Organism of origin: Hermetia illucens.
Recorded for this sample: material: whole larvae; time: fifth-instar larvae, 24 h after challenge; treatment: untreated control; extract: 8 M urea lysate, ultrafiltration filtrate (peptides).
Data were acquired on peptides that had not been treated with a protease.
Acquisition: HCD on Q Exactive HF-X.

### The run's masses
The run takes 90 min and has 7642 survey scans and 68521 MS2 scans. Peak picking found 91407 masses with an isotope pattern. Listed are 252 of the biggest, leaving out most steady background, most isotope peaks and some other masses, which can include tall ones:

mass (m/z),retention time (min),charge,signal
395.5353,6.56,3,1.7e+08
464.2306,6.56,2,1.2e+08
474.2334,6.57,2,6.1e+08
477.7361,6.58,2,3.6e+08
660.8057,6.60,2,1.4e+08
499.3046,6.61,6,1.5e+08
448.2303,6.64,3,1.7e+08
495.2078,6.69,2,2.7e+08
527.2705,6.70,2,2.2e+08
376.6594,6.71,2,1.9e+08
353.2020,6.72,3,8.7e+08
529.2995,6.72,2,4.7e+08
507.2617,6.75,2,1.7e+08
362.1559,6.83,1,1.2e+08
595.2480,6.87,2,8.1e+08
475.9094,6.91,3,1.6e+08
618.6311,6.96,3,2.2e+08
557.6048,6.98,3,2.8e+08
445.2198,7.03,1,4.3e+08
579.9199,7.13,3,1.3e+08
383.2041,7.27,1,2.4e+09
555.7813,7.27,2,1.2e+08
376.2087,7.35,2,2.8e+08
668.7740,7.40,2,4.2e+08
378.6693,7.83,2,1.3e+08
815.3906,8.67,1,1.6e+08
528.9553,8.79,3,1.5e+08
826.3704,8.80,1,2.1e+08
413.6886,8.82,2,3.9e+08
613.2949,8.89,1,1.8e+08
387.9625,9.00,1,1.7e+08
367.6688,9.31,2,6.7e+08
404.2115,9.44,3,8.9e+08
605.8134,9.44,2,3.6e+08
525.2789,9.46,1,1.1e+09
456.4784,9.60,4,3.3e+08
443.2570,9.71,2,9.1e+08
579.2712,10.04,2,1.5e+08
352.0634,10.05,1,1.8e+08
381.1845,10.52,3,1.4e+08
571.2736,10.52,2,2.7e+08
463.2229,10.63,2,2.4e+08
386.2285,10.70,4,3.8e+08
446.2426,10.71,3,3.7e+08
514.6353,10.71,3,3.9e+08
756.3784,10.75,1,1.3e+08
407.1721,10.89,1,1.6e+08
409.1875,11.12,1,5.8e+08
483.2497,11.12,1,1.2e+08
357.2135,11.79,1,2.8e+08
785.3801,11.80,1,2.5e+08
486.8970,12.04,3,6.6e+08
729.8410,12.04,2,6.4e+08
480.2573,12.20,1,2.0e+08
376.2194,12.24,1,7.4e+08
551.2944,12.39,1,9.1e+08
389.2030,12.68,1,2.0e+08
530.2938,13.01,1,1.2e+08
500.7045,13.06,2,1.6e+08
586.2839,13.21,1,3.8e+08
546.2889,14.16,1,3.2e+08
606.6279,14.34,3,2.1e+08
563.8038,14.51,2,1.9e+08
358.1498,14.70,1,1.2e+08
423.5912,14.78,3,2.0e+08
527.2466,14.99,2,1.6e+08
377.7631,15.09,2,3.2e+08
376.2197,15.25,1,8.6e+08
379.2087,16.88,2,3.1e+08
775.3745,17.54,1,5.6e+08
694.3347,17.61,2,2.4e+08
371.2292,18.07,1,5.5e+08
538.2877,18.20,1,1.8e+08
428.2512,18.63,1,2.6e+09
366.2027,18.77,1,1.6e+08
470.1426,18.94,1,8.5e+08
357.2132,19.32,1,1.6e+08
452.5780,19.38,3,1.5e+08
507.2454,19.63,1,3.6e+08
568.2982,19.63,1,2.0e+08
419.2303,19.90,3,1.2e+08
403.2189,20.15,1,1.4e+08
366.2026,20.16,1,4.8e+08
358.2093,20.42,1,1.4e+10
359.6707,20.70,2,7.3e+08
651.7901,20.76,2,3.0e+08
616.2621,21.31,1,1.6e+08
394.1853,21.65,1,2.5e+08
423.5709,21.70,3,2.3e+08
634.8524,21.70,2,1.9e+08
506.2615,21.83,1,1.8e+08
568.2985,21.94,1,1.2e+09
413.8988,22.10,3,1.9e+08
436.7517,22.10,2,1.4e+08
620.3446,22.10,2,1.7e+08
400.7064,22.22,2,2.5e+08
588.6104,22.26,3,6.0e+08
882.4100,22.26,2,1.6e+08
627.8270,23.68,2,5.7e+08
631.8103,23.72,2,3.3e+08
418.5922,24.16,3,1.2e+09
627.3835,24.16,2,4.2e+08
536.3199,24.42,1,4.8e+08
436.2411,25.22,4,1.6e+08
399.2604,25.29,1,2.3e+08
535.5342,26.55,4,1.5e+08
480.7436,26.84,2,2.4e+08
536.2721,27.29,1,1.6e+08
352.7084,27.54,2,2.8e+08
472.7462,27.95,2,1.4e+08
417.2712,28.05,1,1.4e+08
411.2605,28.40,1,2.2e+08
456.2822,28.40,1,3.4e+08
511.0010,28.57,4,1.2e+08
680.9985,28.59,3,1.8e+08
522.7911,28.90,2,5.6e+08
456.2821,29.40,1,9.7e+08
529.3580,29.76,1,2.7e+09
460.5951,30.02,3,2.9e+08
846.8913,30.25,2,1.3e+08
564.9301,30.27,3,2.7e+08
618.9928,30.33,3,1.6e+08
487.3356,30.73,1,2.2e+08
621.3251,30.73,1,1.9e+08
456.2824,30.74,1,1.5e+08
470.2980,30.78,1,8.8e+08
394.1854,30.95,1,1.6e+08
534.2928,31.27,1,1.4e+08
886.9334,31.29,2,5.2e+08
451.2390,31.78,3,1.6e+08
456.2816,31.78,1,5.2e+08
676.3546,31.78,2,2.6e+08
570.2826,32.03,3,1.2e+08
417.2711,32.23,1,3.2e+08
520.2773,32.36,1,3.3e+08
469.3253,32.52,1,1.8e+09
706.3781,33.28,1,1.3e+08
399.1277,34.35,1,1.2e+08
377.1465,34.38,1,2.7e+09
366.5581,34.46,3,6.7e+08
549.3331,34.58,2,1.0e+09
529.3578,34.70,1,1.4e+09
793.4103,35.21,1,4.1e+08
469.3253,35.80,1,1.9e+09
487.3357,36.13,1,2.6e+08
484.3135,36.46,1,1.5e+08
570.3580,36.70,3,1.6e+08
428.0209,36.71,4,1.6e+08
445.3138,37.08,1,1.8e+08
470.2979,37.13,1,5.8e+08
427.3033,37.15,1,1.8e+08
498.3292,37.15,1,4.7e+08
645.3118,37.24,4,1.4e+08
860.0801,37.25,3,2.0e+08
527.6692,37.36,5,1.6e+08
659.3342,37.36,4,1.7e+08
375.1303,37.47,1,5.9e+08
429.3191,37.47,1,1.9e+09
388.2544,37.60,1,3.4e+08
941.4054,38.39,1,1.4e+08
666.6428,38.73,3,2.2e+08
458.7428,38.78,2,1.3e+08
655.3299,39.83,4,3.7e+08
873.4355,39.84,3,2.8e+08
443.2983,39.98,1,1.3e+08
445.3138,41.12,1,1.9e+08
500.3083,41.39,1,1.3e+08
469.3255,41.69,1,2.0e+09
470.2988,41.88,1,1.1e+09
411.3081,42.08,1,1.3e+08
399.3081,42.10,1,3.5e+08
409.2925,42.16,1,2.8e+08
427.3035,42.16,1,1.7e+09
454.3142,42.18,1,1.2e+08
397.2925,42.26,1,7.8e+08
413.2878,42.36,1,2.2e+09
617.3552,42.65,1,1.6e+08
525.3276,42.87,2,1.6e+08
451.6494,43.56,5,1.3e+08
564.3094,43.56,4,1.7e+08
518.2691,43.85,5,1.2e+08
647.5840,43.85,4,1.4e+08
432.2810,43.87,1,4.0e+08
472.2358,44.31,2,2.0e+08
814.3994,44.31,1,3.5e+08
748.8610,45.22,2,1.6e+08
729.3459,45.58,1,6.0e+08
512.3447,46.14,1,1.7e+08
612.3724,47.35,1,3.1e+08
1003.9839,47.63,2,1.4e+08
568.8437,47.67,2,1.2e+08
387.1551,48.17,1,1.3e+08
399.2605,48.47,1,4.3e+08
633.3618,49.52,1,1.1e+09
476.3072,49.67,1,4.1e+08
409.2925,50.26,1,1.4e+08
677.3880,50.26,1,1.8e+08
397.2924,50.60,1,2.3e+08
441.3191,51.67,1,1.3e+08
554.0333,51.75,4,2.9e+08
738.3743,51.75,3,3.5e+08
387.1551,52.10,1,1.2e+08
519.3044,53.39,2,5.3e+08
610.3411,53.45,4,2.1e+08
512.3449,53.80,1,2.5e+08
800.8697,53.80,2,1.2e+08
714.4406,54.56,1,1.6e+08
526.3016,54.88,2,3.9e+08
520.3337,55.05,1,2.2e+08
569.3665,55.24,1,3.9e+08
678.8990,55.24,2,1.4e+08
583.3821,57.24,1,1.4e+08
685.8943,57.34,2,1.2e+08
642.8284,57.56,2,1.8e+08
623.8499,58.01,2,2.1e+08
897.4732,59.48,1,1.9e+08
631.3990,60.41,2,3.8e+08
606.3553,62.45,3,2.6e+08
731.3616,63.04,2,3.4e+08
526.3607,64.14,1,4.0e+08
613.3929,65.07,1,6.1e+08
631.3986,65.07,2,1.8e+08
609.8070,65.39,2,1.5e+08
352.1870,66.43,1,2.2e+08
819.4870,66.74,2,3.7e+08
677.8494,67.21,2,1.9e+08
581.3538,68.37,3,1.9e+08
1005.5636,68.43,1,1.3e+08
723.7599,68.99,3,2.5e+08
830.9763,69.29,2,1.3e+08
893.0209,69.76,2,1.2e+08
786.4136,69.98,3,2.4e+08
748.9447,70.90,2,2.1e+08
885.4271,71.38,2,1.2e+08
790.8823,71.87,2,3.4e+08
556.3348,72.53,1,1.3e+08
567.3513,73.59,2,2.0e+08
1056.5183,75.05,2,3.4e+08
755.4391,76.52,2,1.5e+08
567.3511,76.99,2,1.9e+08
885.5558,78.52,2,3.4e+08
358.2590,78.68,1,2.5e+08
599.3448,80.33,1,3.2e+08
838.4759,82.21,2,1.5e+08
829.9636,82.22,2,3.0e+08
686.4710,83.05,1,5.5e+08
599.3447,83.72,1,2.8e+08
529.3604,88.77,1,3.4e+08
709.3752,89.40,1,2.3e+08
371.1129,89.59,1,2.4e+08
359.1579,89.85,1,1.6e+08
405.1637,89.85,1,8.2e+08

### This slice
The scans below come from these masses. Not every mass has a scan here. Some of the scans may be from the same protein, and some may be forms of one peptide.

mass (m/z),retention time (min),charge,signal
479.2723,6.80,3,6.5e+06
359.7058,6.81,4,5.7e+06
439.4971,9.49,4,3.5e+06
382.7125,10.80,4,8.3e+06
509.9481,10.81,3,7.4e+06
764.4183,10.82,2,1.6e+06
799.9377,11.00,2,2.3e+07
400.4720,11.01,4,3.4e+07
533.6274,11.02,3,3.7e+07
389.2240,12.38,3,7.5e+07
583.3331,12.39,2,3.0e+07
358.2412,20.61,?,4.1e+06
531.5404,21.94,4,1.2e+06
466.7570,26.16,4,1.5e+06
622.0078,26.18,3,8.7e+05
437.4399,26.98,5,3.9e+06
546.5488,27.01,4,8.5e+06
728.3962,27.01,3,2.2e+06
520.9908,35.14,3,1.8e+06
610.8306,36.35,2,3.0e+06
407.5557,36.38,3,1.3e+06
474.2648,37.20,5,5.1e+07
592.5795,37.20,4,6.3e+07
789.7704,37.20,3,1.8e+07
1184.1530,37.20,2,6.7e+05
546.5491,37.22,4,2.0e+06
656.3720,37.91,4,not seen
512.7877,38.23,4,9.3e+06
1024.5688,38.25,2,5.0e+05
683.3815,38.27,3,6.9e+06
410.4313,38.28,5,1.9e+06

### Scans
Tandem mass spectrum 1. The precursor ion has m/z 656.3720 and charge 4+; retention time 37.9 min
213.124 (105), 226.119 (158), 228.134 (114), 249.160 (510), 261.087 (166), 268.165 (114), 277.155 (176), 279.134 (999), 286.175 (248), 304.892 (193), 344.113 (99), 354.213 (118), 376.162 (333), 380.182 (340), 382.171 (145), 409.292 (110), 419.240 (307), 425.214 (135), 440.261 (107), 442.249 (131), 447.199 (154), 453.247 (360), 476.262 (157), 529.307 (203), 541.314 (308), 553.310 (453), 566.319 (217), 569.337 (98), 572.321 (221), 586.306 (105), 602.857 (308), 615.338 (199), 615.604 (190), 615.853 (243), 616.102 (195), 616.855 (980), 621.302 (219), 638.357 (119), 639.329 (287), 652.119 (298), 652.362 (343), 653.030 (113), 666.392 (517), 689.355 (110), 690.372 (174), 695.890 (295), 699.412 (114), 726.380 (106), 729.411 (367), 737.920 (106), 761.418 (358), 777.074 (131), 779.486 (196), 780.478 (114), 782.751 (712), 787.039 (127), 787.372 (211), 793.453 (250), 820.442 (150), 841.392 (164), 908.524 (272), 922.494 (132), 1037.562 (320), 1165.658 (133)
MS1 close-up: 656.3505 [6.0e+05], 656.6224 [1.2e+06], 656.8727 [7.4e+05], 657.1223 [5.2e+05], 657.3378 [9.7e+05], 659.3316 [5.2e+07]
Best hit: VRALEWIRAHPQKEELIKSRY [fairly confident, 90%]
Protein: Uncharacterized protein (HERILL_LOCUS5471, A0A7R8UKB6)
Fragment ions:
277.16	y(4)^2
354.21	int(PQK)
425.21	y(3)
529.31	b(13)^3
553.31	y(4)
569.34	b(5)
572.32	b(14)^3
615.34	b(15)^3
616.86	b(10)^2
638.36	y(10)-H2O^2
652.12	parent-NH3^4
653.03	b(16)^3
666.39	y(5)
695.89	y(11)^2
729.41	b(12)^2
779.49	y(6)
793.45	b(13)^2
908.52	y(7)
922.49	b(15)^2
1037.56	y(8)
1165.66	y(9)

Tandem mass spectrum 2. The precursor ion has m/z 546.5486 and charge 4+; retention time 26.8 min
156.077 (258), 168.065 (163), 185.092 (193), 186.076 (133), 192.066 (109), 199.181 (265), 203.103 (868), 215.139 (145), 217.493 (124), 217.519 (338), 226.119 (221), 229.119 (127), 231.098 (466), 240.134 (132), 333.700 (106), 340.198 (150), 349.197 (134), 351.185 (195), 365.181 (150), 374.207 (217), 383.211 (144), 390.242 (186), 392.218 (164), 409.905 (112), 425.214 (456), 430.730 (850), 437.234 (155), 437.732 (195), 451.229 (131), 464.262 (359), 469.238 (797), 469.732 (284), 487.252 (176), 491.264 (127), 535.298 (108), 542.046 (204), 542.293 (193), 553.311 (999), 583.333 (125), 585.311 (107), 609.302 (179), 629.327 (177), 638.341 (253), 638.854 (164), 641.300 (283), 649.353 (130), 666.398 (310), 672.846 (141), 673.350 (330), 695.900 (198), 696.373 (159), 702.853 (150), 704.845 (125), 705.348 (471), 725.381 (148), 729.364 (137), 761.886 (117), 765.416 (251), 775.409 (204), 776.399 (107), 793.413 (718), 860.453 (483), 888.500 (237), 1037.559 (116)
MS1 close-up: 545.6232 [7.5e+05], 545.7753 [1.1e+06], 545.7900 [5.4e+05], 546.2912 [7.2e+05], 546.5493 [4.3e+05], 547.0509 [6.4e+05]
Relative to scan 1, the neutral mass is about 439.29 Da lighter. Shared peaks include scan 1's y(3), y(4), y(5), y(8) and y(11)^2. Moved by the same mass, divided by the ion's charge: scan 1's b(15)^2 to 702.85 (b(11)^2 here).
Best hit: EWIRAHPQKEELIKSRY [confident, 99%]
Protein: Uncharacterized protein (HERILL_LOCUS5471, A0A7R8UKB6)
Fragment ions:
333.70	y(5)^2
390.24	y(6)^2
425.21	y(3)
464.26	y(11)^3
535.30	y(4)-H2O
542.05	parent-H2O^4
542.29	parent-NH3^4
553.31	y(4)
583.33	y(9)^2
585.31	b(4)
629.33	b(10)-H2O^2
638.34	b(10)^2
638.85	y(10)-NH3^2
666.40	y(5)
695.90	y(11)^2
702.85	b(11)^2
725.38	int(PQKEEL)
765.42	a(6)
775.41	b(6)-H2O
793.41	b(6)
1037.56	y(8)

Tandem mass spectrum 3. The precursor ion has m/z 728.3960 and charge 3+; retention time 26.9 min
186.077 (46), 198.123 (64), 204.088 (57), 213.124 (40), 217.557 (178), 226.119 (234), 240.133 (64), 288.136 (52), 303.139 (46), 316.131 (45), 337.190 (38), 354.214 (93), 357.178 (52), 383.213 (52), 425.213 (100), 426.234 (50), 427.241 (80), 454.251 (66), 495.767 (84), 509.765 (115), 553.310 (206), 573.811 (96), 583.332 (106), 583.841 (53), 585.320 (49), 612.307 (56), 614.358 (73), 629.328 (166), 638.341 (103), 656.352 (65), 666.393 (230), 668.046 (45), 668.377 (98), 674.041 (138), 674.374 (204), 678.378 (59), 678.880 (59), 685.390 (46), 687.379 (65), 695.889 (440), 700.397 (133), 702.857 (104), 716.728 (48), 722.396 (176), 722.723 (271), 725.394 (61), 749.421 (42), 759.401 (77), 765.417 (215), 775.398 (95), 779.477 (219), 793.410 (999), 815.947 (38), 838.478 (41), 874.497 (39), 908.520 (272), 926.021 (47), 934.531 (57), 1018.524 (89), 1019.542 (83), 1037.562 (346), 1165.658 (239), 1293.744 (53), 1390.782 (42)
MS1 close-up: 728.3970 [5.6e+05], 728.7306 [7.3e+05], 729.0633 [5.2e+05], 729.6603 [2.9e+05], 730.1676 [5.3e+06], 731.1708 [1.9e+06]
The same neutral mass as scan 2, at another charge and at about the same time. The peaks in common include scan 2's b(10)^2, b(11)^2, y(3), y(4), y(5), y(8), y(9)^2 and y(11)^2.
Best hit: EWIRAHPQKEELIKSRY [confident, 99%]
Protein: Uncharacterized protein (HERILL_LOCUS5471, A0A7R8UKB6)
Fragment ions:
198.12	int(PQ-CO)
226.12	int(PQ)
288.14	a(2)
316.13	b(2)
354.21	int(PQK)
425.21	y(3)
509.77	b(8)^2
553.31	y(4)
573.81	b(9)^2
583.33	y(9)^2
585.32	b(4)
629.33	b(10)-H2O^2
638.34	b(10)^2
656.35	b(5)
666.39	y(5)
687.38	y(11)-NH3^2
695.89	y(11)^2
702.86	b(11)^2
722.40	parent-H2O^3
722.72	parent-NH3^3
759.40	b(12)^2
765.42	a(6)
775.40	b(6)-H2O
779.48	y(6)
793.41	b(6)
815.95	b(13)^2
908.52	y(7)
926.02	y(15)-NH3^2
934.53	y(15)^2
1018.52	b(8)
1019.54	y(8)-H2O
1037.56	y(8)
1165.66	y(9)
1390.78	y(11)

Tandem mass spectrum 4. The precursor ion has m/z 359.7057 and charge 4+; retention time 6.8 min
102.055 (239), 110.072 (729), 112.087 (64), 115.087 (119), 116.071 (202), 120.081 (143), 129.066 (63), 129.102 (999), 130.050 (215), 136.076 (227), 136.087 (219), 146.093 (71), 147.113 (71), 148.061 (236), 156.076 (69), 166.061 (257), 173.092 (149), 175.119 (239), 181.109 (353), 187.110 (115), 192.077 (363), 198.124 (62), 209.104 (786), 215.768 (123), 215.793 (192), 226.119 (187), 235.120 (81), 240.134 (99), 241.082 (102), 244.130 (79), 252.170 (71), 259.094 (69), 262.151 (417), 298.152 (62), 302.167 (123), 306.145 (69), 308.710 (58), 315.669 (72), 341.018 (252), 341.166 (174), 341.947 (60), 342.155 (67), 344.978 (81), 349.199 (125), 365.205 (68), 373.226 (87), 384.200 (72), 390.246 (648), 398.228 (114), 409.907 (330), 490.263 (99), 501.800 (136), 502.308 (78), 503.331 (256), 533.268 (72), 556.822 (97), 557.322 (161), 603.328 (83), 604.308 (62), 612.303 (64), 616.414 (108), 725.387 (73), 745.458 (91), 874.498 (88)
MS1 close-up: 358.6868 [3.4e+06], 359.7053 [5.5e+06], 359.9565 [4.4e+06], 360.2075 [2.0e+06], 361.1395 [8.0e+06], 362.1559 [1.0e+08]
Best hit: AHPQKEELIKSR [confident, 99%]
Protein: Uncharacterized protein (HERILL_LOCUS5471, A0A7R8UKB6)
Fragment ions:
102.06	Imm-E
110.07	Imm-H
112.09	Imm-R-NH3
175.12	y(1)
181.11	a(2)
198.12	int(PQ-CO)
209.10	b(2)
226.12	int(PQ)
235.12	int(HP)
241.08	int(EE-H2O)
252.17	y(4)^2
259.09	int(EE)
262.15	y(2)
308.71	y(5)^2
341.95	y(11)^4
390.25	y(3)
409.91	y(10)^3
501.80	y(8)^2
503.33	y(4)
556.82	y(9)-H2O^2
557.32	y(9)-NH3^2
612.30	int(PQKEE)
616.41	y(5)
725.39	int(PQKEEL)
745.46	y(6)
874.50	y(7)

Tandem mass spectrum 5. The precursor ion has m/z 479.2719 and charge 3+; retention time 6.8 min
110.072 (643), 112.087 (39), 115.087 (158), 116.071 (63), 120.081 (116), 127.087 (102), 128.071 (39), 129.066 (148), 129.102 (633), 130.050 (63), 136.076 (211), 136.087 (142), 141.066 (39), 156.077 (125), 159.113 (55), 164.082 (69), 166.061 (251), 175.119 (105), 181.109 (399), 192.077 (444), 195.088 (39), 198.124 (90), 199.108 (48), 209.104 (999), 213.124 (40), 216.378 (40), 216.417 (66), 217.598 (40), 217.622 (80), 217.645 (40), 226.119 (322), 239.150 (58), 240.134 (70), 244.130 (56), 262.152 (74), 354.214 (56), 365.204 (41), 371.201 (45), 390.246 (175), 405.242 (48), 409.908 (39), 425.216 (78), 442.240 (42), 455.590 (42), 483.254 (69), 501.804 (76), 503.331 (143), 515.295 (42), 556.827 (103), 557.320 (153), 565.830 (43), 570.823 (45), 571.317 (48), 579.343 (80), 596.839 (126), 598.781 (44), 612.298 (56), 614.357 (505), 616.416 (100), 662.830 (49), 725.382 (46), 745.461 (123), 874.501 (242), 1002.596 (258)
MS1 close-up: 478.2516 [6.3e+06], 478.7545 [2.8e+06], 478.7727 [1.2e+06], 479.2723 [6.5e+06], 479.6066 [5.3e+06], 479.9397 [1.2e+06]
Same neutral mass as scan 4, in a different charge state and at about the same time. Recurring here: scan 4's y(2), y(3), y(4), y(5), y(6), y(7), y(8)^2 and y(10)^3.
Best hit: AHPQKEELIKSR [confident, 99%]
Protein: Uncharacterized protein (HERILL_LOCUS5471, A0A7R8UKB6)
Fragment ions:
110.07	Imm-H
112.09	Imm-R-NH3
175.12	y(1)
181.11	a(2)
198.12	int(PQ-CO)
209.10	b(2)
226.12	int(PQ)
262.15	y(2)
354.21	int(PQK)
390.25	y(3)
409.91	y(10)^3
455.59	y(11)^3
483.25	int(PQKE)
501.80	y(8)^2
503.33	y(4)
556.83	y(9)-H2O^2
557.32	y(9)-NH3^2
565.83	y(9)^2
612.30	int(PQKEE)
614.36	y(10)^2
616.42	y(5)
725.38	int(PQKEEL)
745.46	y(6)
874.50	y(7)
1002.60	y(8)

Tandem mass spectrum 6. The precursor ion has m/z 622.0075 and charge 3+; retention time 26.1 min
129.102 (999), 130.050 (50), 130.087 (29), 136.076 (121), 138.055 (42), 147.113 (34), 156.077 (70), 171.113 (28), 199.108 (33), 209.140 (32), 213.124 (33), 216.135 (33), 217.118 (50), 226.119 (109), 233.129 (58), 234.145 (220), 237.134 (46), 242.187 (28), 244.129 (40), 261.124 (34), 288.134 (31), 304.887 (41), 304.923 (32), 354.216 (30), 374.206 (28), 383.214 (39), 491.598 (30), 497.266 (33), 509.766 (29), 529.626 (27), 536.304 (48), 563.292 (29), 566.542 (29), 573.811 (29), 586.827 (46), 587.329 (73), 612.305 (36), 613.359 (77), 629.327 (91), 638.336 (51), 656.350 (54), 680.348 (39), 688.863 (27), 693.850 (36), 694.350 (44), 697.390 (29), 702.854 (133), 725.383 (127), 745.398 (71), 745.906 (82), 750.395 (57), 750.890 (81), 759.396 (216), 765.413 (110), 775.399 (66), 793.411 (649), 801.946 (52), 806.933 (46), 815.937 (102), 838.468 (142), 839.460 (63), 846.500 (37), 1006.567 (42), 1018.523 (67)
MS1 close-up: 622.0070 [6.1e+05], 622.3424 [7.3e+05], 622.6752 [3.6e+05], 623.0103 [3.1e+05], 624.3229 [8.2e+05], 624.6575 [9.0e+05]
Against scan 2, this peptide measures about 319.16 Da lighter. Recurring here: that scan's b(6), b(10)^2 and b(11)^2. Moved by the same mass: scan 2's y(4) to 234.15 (y(2) here).
Best hit: EWIRAHPQKEELIKS [confident, 99%]
Protein: Uncharacterized protein (HERILL_LOCUS5471, A0A7R8UKB6)
Fragment ions:
216.14	y(2)-H2O
217.12	y(2)-NH3
226.12	int(PQ)
234.15	y(2)
242.19	int(IK)
288.13	a(2)
354.22	int(PQK)
509.77	b(8)^2
536.30	y(9)^2
573.81	b(9)^2
629.33	b(10)-H2O^2
638.34	b(10)^2
656.35	b(5)
693.85	b(11)-H2O^2
694.35	b(11)-NH3^2
702.85	b(11)^2
725.38	int(PQKEEL)
750.40	b(12)-H2O^2
750.89	b(12)-NH3^2
759.40	b(12)^2
765.41	a(6)
775.40	b(6)-H2O
793.41	b(6)
806.93	b(13)-H2O^2
815.94	b(13)^2
846.50	y(7)
1018.52	b(8)

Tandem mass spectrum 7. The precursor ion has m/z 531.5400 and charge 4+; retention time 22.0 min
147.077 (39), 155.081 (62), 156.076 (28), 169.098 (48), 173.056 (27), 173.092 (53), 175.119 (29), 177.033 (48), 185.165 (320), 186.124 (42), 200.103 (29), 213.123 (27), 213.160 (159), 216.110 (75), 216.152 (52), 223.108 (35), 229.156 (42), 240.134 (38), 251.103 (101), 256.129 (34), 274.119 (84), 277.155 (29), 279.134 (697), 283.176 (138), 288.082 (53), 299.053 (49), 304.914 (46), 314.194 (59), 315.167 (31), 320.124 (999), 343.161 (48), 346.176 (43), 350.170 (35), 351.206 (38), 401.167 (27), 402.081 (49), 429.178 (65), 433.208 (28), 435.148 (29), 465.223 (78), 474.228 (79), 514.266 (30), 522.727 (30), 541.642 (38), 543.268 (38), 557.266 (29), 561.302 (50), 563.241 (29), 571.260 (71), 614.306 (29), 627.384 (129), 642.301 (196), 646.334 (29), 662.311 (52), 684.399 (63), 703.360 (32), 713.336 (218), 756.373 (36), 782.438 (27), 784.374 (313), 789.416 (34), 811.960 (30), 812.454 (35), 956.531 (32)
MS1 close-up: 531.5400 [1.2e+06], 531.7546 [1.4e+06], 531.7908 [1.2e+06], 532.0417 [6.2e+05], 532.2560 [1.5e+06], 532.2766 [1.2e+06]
Best hit: ATQAEPASPSVKTEVPGPKTK [fairly confident, 90%]
Protein: (S)-3-amino-2-methylpropionate transaminase (HERILL_LOCUS5638, A0A7R8YUC3)
Fragment ions:
155.08	b(2)-H2O
173.09	b(2)
314.19	y(6)^2
541.64	y(16)^3
627.38	y(6)
684.40	y(13)^2
811.96	y(16)^2

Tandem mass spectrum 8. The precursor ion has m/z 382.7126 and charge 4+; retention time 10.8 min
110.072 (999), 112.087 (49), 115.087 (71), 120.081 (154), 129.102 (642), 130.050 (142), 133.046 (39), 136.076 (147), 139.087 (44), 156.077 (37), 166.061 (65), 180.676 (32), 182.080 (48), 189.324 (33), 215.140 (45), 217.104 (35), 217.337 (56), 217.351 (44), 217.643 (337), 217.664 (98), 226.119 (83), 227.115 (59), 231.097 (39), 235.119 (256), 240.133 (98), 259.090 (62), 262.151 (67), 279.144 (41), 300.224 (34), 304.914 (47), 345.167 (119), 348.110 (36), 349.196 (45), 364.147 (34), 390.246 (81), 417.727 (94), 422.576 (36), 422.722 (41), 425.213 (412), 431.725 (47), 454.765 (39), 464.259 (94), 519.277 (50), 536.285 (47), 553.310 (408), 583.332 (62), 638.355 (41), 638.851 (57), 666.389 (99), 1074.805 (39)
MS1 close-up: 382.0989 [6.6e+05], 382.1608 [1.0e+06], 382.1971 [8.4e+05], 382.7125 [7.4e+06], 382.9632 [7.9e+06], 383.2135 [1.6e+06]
Relative to scan 2, this peptide measures about 655.34 Da lighter. Shared peaks include that scan's y(3), y(4), y(5), y(6)^2, y(9)^2 and y(11)^3.
Best hit: HPQKEELIKSRY [confident, 99%]
Protein: Uncharacterized protein (HERILL_LOCUS5471, A0A7R8UKB6)
Fragment ions:
110.07	Imm-H
112.09	Imm-R-NH3
136.08	Imm-Y
182.08	y(1)
226.12	int(PQ)
231.10	int(EE-CO)
235.12	b(2)
259.09	int(EE)
345.17	b(3)-H2O
390.25	y(6)^2
422.72	b(7)-H2O^2
425.21	y(3)
431.73	b(7)^2
454.77	y(7)^2
464.26	y(11)^3
519.28	y(8)^2
536.29	y(4)-NH3
553.31	y(4)
583.33	y(9)^2
638.36	y(10)-H2O^2
638.85	y(10)-NH3^2
666.39	y(5)

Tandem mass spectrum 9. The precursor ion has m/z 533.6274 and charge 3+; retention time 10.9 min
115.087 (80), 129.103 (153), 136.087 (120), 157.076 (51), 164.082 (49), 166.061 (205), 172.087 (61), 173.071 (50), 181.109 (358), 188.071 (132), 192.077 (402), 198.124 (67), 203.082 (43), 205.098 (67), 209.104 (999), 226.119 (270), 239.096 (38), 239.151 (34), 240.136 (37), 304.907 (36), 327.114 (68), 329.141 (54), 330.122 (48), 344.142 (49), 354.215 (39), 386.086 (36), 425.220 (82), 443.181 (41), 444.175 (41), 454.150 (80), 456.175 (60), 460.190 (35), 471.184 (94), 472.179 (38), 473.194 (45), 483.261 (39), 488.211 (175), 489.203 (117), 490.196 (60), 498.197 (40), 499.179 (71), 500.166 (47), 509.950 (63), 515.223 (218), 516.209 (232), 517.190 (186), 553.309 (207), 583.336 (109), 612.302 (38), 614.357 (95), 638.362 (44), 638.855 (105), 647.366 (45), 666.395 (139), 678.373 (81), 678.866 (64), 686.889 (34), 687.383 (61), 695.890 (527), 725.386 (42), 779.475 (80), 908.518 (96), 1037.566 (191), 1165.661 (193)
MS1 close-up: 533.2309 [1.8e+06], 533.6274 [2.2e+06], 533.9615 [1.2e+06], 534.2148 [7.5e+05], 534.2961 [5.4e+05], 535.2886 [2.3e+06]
Relative to scan 8, the neutral mass is about 71.04 Da heavier. The peaks in common include that scan's y(3), y(4), y(5) and y(9)^2.
Best hit: AHPQKEELIKSRY [confident, 99%]
Protein: Uncharacterized protein (HERILL_LOCUS5471, A0A7R8UKB6)
Fragment ions:
181.11	a(2)
198.12	int(PQ-CO)
209.10	b(2)
226.12	int(PQ)
354.22	int(PQK)
425.22	y(3)
483.26	int(PQKE)
509.95	y(12)^3
553.31	y(4)
583.34	y(9)^2
612.30	int(PQKEE)
638.36	y(10)-H2O^2
638.86	y(10)-NH3^2
647.37	y(10)^2
666.40	y(5)
686.89	y(11)-H2O^2
687.38	y(11)-NH3^2
695.89	y(11)^2
725.39	int(PQKEEL)
779.48	y(6)
908.52	y(7)
1037.57	y(8)
1165.66	y(9)

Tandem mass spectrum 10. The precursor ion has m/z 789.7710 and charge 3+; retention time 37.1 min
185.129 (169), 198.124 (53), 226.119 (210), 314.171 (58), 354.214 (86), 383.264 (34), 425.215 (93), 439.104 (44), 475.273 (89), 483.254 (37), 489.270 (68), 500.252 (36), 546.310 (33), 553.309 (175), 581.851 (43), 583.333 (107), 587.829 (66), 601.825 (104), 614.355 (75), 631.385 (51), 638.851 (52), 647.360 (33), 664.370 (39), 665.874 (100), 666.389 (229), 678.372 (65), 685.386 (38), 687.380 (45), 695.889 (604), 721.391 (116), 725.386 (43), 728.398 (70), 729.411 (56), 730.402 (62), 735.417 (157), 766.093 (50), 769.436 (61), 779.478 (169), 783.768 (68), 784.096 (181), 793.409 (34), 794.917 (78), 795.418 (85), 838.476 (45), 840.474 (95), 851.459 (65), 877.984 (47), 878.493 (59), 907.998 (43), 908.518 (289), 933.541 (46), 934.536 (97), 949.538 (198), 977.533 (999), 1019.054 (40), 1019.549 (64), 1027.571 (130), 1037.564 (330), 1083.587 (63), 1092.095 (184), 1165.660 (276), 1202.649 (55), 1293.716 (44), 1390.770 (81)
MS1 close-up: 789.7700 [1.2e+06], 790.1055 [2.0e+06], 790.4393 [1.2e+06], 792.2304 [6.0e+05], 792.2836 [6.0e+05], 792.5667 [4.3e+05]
Compared with scan 3, this peptide measures about 184.12 Da heavier. Recurring here: that scan's y(6), y(7), y(8), y(9), y(9)^2, y(11), y(11)^2 and y(15)^2. Moved by the same mass: scan 3's b(2) to 500.25 (b(4) here), b(4) to 769.44 (b(6) here), b(5) to 840.47 (b(7) here), b(6) to 977.53 (b(8) here), b(8) to 1202.65 (b(10) here).
Best hit: ALEWIRAHPQKEELIKSRY [confident, 99%]
Protein: Uncharacterized protein (HERILL_LOCUS5471, A0A7R8UKB6)
Fragment ions:
185.13	b(2)
198.12	int(PQ-CO)
226.12	int(PQ)
314.17	b(3)
354.21	int(PQK)
425.22	y(3)
483.25	int(PQKE)
489.27	b(8)^2
500.25	b(4)
553.31	y(4)
583.33	y(9)^2
601.83	b(10)^2
638.85	y(10)-NH3^2
647.36	y(10)^2
665.87	b(11)^2
666.39	y(5)
685.39	y(16)^3
687.38	y(11)-NH3^2
695.89	y(11)^2
721.39	b(12)-H2O^2
725.39	int(PQKEEL)
728.40	y(17)^3
766.09	y(18)^3
769.44	b(6)
779.48	y(6)
783.77	parent-H2O^3
784.10	parent-NH3^3
794.92	b(13)^2
795.42	b(13)^2 13C
840.47	b(7)
851.46	b(14)^2
877.98	y(14)^2
878.49	y(14)^2 13C
908.00	b(15)^2
908.52	y(7)
934.54	y(15)^2
949.54	a(8)
977.53	b(8)
1019.05	y(16)-NH3^2
1019.55	y(8)-H2O
1027.57	y(16)^2
1037.56	y(8)
1083.59	y(17)-NH3^2
1092.10	y(17)^2
1165.66	y(9)
1202.65	b(10)
1293.72	y(10)
1390.77	y(11)

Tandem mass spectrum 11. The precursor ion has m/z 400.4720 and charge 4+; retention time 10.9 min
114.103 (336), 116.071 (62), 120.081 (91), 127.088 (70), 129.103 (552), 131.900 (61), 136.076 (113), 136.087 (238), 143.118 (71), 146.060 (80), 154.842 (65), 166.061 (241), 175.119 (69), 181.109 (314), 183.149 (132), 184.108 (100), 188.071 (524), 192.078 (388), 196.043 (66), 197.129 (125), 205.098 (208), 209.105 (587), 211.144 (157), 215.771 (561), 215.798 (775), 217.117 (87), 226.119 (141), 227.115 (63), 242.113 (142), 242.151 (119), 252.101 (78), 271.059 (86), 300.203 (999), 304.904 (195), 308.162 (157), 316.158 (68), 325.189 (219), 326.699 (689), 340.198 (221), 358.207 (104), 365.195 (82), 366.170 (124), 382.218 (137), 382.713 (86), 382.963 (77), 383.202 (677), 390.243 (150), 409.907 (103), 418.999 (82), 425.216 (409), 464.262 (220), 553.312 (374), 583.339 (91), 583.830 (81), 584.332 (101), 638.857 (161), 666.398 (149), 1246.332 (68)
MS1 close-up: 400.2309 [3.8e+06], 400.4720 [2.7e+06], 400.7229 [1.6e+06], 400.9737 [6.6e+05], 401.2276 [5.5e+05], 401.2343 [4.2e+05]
Same neutral mass as scan 9, in a different charge state and at about the same time. Recurring here: scan 9's b(2), y(3), y(4), y(5) and y(9)^2.
Best hit: AHPQKEELIKSRY [confident, 99%]
Protein: Uncharacterized protein (HERILL_LOCUS5471, A0A7R8UKB6)
Fragment ions:
136.08	Imm-Y
181.11	a(2)
209.11	b(2)
325.19	y(5)-NH3^2
382.71	y(12)^4
382.96	y(12)^4 13C
390.24	y(6)^2
425.22	y(3)
464.26	y(11)^3
553.31	y(4)
583.34	y(9)^2
638.86	y(10)-NH3^2
666.40	y(5)

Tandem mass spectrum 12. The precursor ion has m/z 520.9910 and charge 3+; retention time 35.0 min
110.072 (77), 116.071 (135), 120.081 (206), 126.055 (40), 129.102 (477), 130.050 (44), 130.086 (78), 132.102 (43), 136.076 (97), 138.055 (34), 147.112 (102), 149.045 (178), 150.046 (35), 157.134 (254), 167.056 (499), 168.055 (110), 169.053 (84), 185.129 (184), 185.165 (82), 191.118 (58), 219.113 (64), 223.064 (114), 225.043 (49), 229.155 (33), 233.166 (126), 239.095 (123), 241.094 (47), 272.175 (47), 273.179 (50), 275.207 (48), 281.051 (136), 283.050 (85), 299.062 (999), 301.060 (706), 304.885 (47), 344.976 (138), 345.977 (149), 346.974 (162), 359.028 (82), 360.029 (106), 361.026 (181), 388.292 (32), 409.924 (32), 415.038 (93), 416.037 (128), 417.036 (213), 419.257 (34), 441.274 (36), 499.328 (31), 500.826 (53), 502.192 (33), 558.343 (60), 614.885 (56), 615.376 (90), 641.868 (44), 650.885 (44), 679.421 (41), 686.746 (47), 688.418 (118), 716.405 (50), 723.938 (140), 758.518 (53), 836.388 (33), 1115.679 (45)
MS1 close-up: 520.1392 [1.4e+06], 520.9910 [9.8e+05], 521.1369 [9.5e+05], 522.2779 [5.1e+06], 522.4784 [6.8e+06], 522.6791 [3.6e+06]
Best hit: unknown

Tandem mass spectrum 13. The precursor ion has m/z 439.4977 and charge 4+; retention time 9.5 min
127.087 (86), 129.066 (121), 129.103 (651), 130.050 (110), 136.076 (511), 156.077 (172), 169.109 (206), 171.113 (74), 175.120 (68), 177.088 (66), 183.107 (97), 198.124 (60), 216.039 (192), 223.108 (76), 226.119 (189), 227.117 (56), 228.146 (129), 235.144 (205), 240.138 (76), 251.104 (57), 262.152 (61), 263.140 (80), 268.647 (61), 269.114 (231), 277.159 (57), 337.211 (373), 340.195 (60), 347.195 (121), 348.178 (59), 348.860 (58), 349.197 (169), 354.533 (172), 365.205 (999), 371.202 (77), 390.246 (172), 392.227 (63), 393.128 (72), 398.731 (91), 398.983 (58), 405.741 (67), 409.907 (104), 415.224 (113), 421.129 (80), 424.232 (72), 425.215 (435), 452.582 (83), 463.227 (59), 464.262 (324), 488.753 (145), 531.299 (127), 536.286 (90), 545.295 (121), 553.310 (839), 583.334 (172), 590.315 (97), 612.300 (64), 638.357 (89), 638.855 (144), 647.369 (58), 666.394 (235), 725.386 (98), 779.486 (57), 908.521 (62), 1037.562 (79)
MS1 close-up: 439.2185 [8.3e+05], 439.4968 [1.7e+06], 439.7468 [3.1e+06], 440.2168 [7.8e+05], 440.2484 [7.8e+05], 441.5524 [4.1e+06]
Against scan 9, the neutral mass is about 156.10 Da heavier. The peaks in common include that scan's y(3), y(4), y(5), y(6), y(7), y(8), y(9)^2 and y(10)^2. Shifted by that mass: scan 9's b(2) to 365.21 (b(3) here).
Best hit: RAHPQKEELIKSRY [confident, 99%]
Protein: Uncharacterized protein (HERILL_LOCUS5471, A0A7R8UKB6)
Fragment ions:
136.08	Imm-Y
183.11	b(3)^2
198.12	int(PQ-CO)
226.12	int(PQ)
228.15	b(2)
268.65	y(4)-NH3^2
277.16	y(4)^2
337.21	a(3)
347.20	b(3)-H2O
348.18	b(3)-NH3
365.21	b(3)
390.25	y(6)^2
415.22	b(7)-H2O^2
424.23	b(7)^2
425.22	y(3)
464.26	y(11)^3
488.75	b(8)^2
536.29	y(4)-NH3
545.30	b(9)^2
553.31	y(4)
583.33	y(9)^2
590.32	b(5)
612.30	int(PQKEE)
638.36	y(10)-H2O^2
638.86	y(10)-NH3^2
647.37	y(10)^2
666.39	y(5)
725.39	int(PQKEEL)
779.49	y(6)
908.52	y(7)
1037.56	y(8)

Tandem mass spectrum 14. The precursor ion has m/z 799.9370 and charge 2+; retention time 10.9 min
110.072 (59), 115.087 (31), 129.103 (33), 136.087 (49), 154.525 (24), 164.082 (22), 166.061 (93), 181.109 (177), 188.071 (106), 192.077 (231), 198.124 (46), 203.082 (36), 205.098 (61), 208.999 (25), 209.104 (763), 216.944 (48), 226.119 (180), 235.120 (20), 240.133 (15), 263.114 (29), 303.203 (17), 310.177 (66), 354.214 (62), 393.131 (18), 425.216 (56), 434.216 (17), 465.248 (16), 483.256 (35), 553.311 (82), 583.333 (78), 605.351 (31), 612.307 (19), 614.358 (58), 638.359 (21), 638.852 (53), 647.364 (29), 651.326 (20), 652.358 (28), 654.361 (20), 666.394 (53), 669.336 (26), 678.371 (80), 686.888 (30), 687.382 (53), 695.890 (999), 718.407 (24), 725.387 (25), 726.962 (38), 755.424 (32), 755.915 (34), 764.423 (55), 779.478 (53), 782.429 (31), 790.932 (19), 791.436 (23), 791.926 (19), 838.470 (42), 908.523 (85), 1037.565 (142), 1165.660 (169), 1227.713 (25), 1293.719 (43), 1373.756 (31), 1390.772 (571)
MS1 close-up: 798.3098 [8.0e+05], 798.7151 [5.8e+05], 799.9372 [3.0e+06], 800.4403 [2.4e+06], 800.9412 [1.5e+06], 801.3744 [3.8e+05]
The same neutral mass as scan 11, at another charge and at about the same time. Shared peaks include scan 11's b(2), y(3), y(4), y(5) and y(9)^2.
Best hit: AHPQKEELIKSRY [confident, 99%]
Protein: Uncharacterized protein (HERILL_LOCUS5471, A0A7R8UKB6)
Fragment ions:
110.07	Imm-H
181.11	a(2)
198.12	int(PQ-CO)
209.10	b(2)
226.12	int(PQ)
235.12	int(HP)
354.21	int(PQK)
425.22	y(3)
434.22	b(4)
483.26	int(PQKE)
553.31	y(4)
583.33	y(9)^2
638.36	y(10)-H2O^2
638.85	y(10)-NH3^2
647.36	y(10)^2
666.39	y(5)
686.89	y(11)-H2O^2
687.38	y(11)-NH3^2
695.89	y(11)^2
725.39	int(PQKEEL)
764.42	y(12)^2
779.48	y(6)
790.93	parent-H2O^2
791.44	parent-H2O^2 13C
908.52	y(7)
1037.57	y(8)
1165.66	y(9)
1293.72	y(10)
1373.76	y(11)-NH3
1390.77	y(11)

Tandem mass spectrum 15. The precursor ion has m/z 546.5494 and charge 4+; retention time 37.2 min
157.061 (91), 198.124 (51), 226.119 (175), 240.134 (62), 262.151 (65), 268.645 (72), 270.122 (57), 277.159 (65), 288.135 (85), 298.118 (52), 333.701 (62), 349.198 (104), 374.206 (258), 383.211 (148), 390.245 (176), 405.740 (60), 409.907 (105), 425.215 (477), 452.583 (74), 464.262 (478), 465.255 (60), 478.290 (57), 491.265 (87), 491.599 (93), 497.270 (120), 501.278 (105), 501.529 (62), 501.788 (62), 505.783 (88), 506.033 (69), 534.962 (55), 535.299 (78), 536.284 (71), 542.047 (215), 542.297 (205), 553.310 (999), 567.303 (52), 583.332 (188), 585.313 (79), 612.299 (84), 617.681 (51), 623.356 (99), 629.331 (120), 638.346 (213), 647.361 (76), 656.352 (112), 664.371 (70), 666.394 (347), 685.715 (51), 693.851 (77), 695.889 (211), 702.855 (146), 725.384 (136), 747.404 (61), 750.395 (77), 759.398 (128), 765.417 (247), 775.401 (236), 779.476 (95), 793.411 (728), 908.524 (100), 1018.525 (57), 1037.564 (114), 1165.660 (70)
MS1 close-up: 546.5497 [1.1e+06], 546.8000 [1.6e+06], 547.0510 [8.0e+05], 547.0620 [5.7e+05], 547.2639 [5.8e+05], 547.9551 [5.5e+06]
Same neutral mass as scan 3, in a different charge state, but 10 min later. Shared peaks include that scan's y(4), y(5), y(6), y(7), y(8), y(9), y(9)^2 and y(11)^2.
Best hit: EWIRAHPQKEELIKSRY [confident, 99%]
Protein: Uncharacterized protein (HERILL_LOCUS5471, A0A7R8UKB6)
Fragment ions:
198.12	int(PQ-CO)
226.12	int(PQ)
268.65	y(4)-NH3^2
277.16	y(4)^2
288.14	a(2)
298.12	b(2)-H2O
333.70	y(5)^2
390.25	y(6)^2
425.22	y(3)
464.26	y(11)^3
478.29	int(IRAH)
535.30	y(4)-H2O
536.28	y(4)-NH3
542.05	parent-H2O^4
542.30	parent-NH3^4
553.31	y(4)
567.30	b(4)-H2O
583.33	y(9)^2
585.31	b(4)
612.30	int(PQKEE)
623.36	y(15)^3
629.33	b(10)-H2O^2
647.36	y(10)^2
656.35	b(5)
666.39	y(5)
693.85	b(11)-H2O^2
695.89	y(11)^2
702.86	b(11)^2
725.38	int(PQKEEL)
750.40	b(12)-H2O^2
759.40	b(12)^2
765.42	a(6)
775.40	b(6)-H2O
779.48	y(6)
793.41	b(6)
908.52	y(7)
1018.53	b(8)
1037.56	y(8)
1165.66	y(9)

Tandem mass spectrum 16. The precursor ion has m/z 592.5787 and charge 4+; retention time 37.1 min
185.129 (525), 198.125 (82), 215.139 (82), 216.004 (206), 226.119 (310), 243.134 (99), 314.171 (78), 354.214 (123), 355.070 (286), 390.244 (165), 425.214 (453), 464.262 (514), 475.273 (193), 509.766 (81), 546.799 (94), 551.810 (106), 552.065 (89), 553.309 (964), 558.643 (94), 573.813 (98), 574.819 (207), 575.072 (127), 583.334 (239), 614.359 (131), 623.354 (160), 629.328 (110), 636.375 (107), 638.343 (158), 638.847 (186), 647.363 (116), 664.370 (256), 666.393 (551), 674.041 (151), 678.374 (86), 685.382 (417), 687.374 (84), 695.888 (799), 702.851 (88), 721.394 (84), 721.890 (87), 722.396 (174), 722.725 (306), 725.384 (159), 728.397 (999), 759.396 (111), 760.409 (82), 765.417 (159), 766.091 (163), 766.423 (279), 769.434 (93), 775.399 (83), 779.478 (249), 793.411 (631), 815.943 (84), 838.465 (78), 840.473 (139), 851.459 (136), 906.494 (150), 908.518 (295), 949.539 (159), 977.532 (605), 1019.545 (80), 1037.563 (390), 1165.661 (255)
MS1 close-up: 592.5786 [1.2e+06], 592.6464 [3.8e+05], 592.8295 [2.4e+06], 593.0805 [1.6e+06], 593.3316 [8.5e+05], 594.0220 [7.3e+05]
The same neutral mass as scan 10, in a different charge state and at about the same time. Recurring here: scan 10's y(8), y(9), y(9)^2, y(10)^2, y(11)^2, y(16)^3, y(17)^3 and y(18)^3.
Best hit: ALEWIRAHPQKEELIKSRY [confident, 99%]
Protein: Uncharacterized protein (HERILL_LOCUS5471, A0A7R8UKB6)
Fragment ions:
185.13	b(2)
198.13	int(PQ-CO)
215.14	int(LE-CO)
226.12	int(PQ)
243.13	int(LE)
314.17	b(3)
354.21	int(PQK)
390.24	y(6)^2
425.21	y(3)
464.26	y(11)^3
553.31	y(4)
574.82	y(9)-NH3^2
583.33	y(9)^2
623.35	y(15)^3
638.85	y(10)-NH3^2
647.36	y(10)^2
666.39	y(5)
685.38	y(16)^3
687.37	y(11)-NH3^2
695.89	y(11)^2
721.39	b(12)-H2O^2
721.89	b(12)-H2O^2 13C
725.38	int(PQKEEL)
728.40	y(17)^3
766.09	y(18)^3
766.42	y(18)^3 13C
769.43	b(6)
779.48	y(6)
840.47	b(7)
851.46	b(14)^2
908.52	y(7)
949.54	a(8)
977.53	b(8)
1019.55	y(8)-H2O
1037.56	y(8)
1165.66	y(9)

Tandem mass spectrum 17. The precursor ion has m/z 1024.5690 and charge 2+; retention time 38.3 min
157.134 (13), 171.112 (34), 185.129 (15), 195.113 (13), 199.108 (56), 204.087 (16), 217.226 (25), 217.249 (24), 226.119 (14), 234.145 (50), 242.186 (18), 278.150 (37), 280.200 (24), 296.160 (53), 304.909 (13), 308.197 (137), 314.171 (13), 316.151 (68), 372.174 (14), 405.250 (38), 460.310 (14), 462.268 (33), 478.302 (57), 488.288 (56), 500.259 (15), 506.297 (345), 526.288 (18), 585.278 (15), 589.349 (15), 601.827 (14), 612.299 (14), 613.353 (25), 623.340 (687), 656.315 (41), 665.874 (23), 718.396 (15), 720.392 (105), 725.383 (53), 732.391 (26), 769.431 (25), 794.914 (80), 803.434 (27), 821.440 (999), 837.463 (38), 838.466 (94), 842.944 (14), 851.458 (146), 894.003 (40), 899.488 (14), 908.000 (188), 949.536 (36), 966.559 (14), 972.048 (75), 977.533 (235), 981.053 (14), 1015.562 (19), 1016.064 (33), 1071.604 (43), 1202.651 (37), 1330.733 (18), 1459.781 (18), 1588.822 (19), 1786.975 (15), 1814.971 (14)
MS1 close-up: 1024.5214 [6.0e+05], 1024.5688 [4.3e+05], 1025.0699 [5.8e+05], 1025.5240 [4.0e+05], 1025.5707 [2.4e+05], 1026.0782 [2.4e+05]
Relative to scan 6, the neutral mass is about 184.12 Da heavier. The peaks in common include scan 6's y(2). Moved by the same mass, divided by the ion's charge: that scan's b(6) to 977.53 (b(8) here), b(8) to 1202.65 (b(10) here), b(8)^2 to 601.83 (b(10)^2 here), b(9)^2 to 665.87 (b(11)^2 here), b(11)^2 to 794.91 (b(13)^2 here).
Best hit: ALEWIRAHPQKEELIKS [confident, 99%]
Protein: Uncharacterized protein (HERILL_LOCUS5471, A0A7R8UKB6)
Fragment ions:
157.13	a(2)
185.13	b(2)
234.15	y(2)
296.16	b(3)-H2O
314.17	b(3)
372.17	int(EEL)
460.31	y(4)
589.35	y(5)
601.83	b(10)^2
612.30	int(PQKEE)
665.87	b(11)^2
718.40	y(6)
725.38	int(PQKEEL)
769.43	b(6)
794.91	b(13)^2
842.94	b(14)-NH3^2
851.46	b(14)^2
899.49	b(15)-NH3^2
908.00	b(15)^2
949.54	a(8)
972.05	b(16)^2
977.53	b(8)
1015.56	parent-H2O^2
1016.06	parent-NH3^2
1071.60	y(9)
1202.65	b(10)
1330.73	b(11)
1459.78	b(12)
1588.82	b(13)

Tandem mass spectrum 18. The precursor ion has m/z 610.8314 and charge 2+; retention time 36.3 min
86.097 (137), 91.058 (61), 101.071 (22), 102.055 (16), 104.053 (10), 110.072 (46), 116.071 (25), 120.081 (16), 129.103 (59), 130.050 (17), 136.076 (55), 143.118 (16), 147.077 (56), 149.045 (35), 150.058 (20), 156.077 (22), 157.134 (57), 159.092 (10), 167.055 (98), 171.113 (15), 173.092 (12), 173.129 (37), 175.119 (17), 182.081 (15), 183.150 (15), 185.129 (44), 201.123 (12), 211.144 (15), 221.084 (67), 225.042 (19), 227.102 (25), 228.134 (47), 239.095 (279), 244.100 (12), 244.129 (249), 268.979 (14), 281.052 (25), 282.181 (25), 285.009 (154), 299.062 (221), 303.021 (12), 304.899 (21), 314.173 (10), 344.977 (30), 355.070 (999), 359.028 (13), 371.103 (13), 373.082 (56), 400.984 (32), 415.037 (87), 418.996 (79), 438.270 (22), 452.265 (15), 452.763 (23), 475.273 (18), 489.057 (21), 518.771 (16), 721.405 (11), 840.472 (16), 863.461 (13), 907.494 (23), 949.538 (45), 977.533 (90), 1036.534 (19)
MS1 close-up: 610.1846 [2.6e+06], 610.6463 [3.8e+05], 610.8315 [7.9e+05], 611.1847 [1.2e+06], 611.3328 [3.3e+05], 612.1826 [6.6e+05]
Compared with scan 17, this peptide measures about 827.48 Da lighter. The peaks in common include that scan's b(2), b(3) and b(8). Moved by the same mass: that scan's y(9) to 244.13 (y(2) here).
Best hit: ALEWIRAHPQ [confident, 99%]
Protein: Uncharacterized protein (HERILL_LOCUS5471, A0A7R8UKB6)
Fragment ions:
86.10	Imm-L/I
101.07	Imm-Q
102.06	Imm-E
110.07	Imm-H
130.05	y(1)-NH3
147.08	y(1)
157.13	a(2)
159.09	Imm-W
185.13	b(2)
227.10	y(2)-NH3
244.13	y(2)
314.17	b(3)
518.77	y(8)^2
721.41	y(6)
840.47	b(7)
907.49	y(7)
949.54	a(8)
977.53	b(8)
1036.53	y(8)

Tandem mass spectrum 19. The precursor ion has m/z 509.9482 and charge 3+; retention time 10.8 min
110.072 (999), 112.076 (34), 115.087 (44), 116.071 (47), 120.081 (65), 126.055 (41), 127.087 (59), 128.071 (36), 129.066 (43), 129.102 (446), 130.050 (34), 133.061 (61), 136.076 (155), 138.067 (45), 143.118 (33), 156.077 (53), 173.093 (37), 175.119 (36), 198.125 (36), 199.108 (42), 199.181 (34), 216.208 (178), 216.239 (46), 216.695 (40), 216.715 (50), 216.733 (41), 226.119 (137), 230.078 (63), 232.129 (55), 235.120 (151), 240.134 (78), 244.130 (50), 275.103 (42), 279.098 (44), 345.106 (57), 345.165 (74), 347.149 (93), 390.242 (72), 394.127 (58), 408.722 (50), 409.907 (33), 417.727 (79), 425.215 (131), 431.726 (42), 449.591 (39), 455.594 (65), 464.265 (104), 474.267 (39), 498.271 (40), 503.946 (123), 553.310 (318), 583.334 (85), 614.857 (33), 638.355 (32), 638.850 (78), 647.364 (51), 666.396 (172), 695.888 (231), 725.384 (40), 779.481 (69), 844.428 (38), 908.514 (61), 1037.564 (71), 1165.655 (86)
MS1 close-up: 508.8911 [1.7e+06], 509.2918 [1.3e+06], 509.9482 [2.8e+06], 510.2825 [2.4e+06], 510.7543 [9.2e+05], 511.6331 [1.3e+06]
The same neutral mass as scan 8, at another charge and at about the same time. The peaks in common include that scan's b(2), b(7)^2, y(3), y(4), y(5), y(6)^2, y(9)^2 and y(11)^3.
Best hit: HPQKEELIKSRY [confident, 99%]
Protein: Uncharacterized protein (HERILL_LOCUS5471, A0A7R8UKB6)
Fragment ions:
110.07	Imm-H
136.08	Imm-Y
198.13	int(PQ-CO)
226.12	int(PQ)
235.12	b(2)
345.17	b(3)-H2O
390.24	y(6)^2
425.22	y(3)
431.73	b(7)^2
464.27	y(11)^3
503.95	parent-H2O^3
553.31	y(4)
583.33	y(9)^2
638.36	y(10)-H2O^2
638.85	y(10)-NH3^2
647.36	y(10)^2
666.40	y(5)
695.89	y(11)^2
725.38	int(PQKEEL)
779.48	y(6)
844.43	b(7)-H2O
908.51	y(7)
1037.56	y(8)
1165.66	y(9)

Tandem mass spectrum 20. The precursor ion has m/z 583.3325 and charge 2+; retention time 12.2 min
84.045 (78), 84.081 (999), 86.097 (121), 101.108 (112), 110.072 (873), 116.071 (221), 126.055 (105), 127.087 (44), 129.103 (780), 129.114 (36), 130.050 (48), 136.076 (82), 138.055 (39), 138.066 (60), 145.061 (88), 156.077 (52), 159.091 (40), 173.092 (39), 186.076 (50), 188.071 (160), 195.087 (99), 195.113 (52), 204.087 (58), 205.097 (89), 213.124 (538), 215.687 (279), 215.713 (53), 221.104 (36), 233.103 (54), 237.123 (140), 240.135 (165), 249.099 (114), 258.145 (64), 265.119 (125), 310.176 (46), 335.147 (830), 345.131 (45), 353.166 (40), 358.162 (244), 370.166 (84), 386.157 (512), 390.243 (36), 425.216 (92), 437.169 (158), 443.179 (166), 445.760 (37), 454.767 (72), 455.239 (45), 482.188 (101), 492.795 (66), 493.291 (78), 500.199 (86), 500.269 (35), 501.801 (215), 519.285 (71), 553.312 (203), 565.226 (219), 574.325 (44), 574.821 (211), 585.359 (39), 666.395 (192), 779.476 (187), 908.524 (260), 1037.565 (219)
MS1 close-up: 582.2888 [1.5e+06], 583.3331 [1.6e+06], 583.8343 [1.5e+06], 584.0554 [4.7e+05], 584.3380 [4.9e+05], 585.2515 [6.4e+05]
Compared with scan 8, the neutral mass is about 362.17 Da lighter. Recurring here: that scan's y(3), y(4), y(5), y(6)^2, y(7)^2 and y(8)^2.
Best hit: KEELIKSRY [confident, 99%]
Protein: Uncharacterized protein (HERILL_LOCUS5471, A0A7R8UKB6)
Fragment ions:
84.05	Imm-E-H2O
84.08	Imm-K-NH3
86.10	Imm-L/I
101.11	a(1)
129.11	Imm-R
136.08	Imm-Y
240.14	b(2)-H2O
258.15	b(2)
370.17	b(3)-NH3
390.24	y(6)^2
425.22	y(3)
445.76	y(7)-H2O^2
454.77	y(7)^2
492.80	b(8)^2
500.27	b(4)
519.29	y(8)^2
553.31	y(4)
574.33	parent-H2O^2
574.82	parent-NH3^2
666.40	y(5)
779.48	y(6)
908.52	y(7)
1037.57	y(8)

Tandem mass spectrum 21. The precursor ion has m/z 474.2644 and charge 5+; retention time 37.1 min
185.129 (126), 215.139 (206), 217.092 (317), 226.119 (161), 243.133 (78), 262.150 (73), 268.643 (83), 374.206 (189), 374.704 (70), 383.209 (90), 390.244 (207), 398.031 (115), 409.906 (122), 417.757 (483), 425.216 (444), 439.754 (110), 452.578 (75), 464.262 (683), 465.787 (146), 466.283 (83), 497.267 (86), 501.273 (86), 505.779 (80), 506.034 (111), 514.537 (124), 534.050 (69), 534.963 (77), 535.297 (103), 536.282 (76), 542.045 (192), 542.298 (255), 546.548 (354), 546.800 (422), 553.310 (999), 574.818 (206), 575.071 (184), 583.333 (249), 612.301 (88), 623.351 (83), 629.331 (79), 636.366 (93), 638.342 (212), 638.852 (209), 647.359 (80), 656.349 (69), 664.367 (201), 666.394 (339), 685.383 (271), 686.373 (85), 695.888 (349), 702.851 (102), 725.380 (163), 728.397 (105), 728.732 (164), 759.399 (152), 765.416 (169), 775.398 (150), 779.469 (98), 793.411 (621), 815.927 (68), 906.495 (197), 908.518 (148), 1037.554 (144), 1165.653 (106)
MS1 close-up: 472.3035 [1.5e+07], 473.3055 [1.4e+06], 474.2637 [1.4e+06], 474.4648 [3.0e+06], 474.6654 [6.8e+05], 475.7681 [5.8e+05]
The same neutral mass as scan 16, in a different charge state and at about the same time. Recurring here: scan 16's y(9), y(9)^2, y(10)^2, y(11)^2, y(11)^3, y(15)^3, y(16)^3 and y(17)^3.
Best hit: ALEWIRAHPQKEELIKSRY [confident, 99%]
Protein: Uncharacterized protein (HERILL_LOCUS5471, A0A7R8UKB6)
Fragment ions:
185.13	b(2)
215.14	int(LE-CO)
226.12	int(PQ)
243.13	int(LE)
268.64	y(4)-NH3^2
390.24	y(6)^2
425.22	y(3)
464.26	y(11)^3
535.30	y(4)-H2O
536.28	y(4)-NH3
542.30	int(LEWI)
553.31	y(4)
574.82	y(9)-NH3^2
583.33	y(9)^2
612.30	int(PQKEE)
623.35	y(15)^3
638.85	y(10)-NH3^2
647.36	y(10)^2
666.39	y(5)
685.38	y(16)^3
695.89	y(11)^2
725.38	int(PQKEEL)
728.40	y(17)^3
728.73	y(17)^3 13C
779.47	y(6)
908.52	y(7)
1037.55	y(8)
1165.65	y(9)

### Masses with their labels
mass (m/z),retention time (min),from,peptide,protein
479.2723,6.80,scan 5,AHPQKEELIKSR,Uncharacterized protein (A0A7R8UKB6)
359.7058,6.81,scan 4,AHPQKEELIKSR,Uncharacterized protein (A0A7R8UKB6)
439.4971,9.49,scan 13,RAHPQKEELIKSRY,Uncharacterized protein (A0A7R8UKB6)
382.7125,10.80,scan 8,HPQKEELIKSRY,Uncharacterized protein (A0A7R8UKB6)
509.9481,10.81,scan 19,HPQKEELIKSRY,Uncharacterized protein (A0A7R8UKB6)
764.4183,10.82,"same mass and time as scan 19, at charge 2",HPQKEELIKSRY,Uncharacterized protein (A0A7R8UKB6)
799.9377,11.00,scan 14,AHPQKEELIKSRY,Uncharacterized protein (A0A7R8UKB6)
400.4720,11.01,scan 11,AHPQKEELIKSRY,Uncharacterized protein (A0A7R8UKB6)
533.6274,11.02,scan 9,AHPQKEELIKSRY,Uncharacterized protein (A0A7R8UKB6)
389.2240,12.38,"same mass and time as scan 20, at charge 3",KEELIKSRY,Uncharacterized protein (A0A7R8UKB6)
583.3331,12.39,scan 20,KEELIKSRY,Uncharacterized protein (A0A7R8UKB6)
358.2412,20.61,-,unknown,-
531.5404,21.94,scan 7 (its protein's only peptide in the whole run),ATQAEPASPSVKTEVPGPKTK,(S)-3-amino-2-methylpropionate transaminase (A0A7R8YUC3) (rests on one peptide)
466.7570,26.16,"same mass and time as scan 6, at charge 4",EWIRAHPQKEELIKS,Uncharacterized protein (A0A7R8UKB6)
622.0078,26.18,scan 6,EWIRAHPQKEELIKS,Uncharacterized protein (A0A7R8UKB6)
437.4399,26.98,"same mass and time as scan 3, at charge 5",EWIRAHPQKEELIKSRY,Uncharacterized protein (A0A7R8UKB6)
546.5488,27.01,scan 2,EWIRAHPQKEELIKSRY,Uncharacterized protein (A0A7R8UKB6)
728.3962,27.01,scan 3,EWIRAHPQKEELIKSRY,Uncharacterized protein (A0A7R8UKB6)
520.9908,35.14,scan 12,unknown,-
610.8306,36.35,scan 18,ALEWIRAHPQ,Uncharacterized protein (A0A7R8UKB6)
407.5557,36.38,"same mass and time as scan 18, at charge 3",ALEWIRAHPQ,Uncharacterized protein (A0A7R8UKB6)
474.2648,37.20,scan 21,ALEWIRAHPQKEELIKSRY,Uncharacterized protein (A0A7R8UKB6)
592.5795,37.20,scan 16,ALEWIRAHPQKEELIKSRY,Uncharacterized protein (A0A7R8UKB6)
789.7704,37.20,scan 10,ALEWIRAHPQKEELIKSRY,Uncharacterized protein (A0A7R8UKB6)
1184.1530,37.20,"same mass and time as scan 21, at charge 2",ALEWIRAHPQKEELIKSRY,Uncharacterized protein (A0A7R8UKB6)
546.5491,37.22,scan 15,EWIRAHPQKEELIKSRY,Uncharacterized protein (A0A7R8UKB6)
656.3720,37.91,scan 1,VRALEWIRAHPQKEELIKSRY,Uncharacterized protein (A0A7R8UKB6)
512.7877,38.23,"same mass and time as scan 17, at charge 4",ALEWIRAHPQKEELIKS,Uncharacterized protein (A0A7R8UKB6)
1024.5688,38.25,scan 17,ALEWIRAHPQKEELIKS,Uncharacterized protein (A0A7R8UKB6)
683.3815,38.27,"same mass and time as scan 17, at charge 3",ALEWIRAHPQKEELIKS,Uncharacterized protein (A0A7R8UKB6)
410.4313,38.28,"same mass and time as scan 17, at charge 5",ALEWIRAHPQKEELIKS,Uncharacterized protein (A0A7R8UKB6)

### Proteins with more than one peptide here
- Scans 1, 2, 3, 4, 5, 6, 8, 9, 10, 11, 13, 14, 15, 16, 17, 18, 19, 20 and 21: 11 peptides of Uncharacterized protein (HERILL_LOCUS5471, A0A7R8UKB6). These scans cover residues 102-122 of its 122 residues.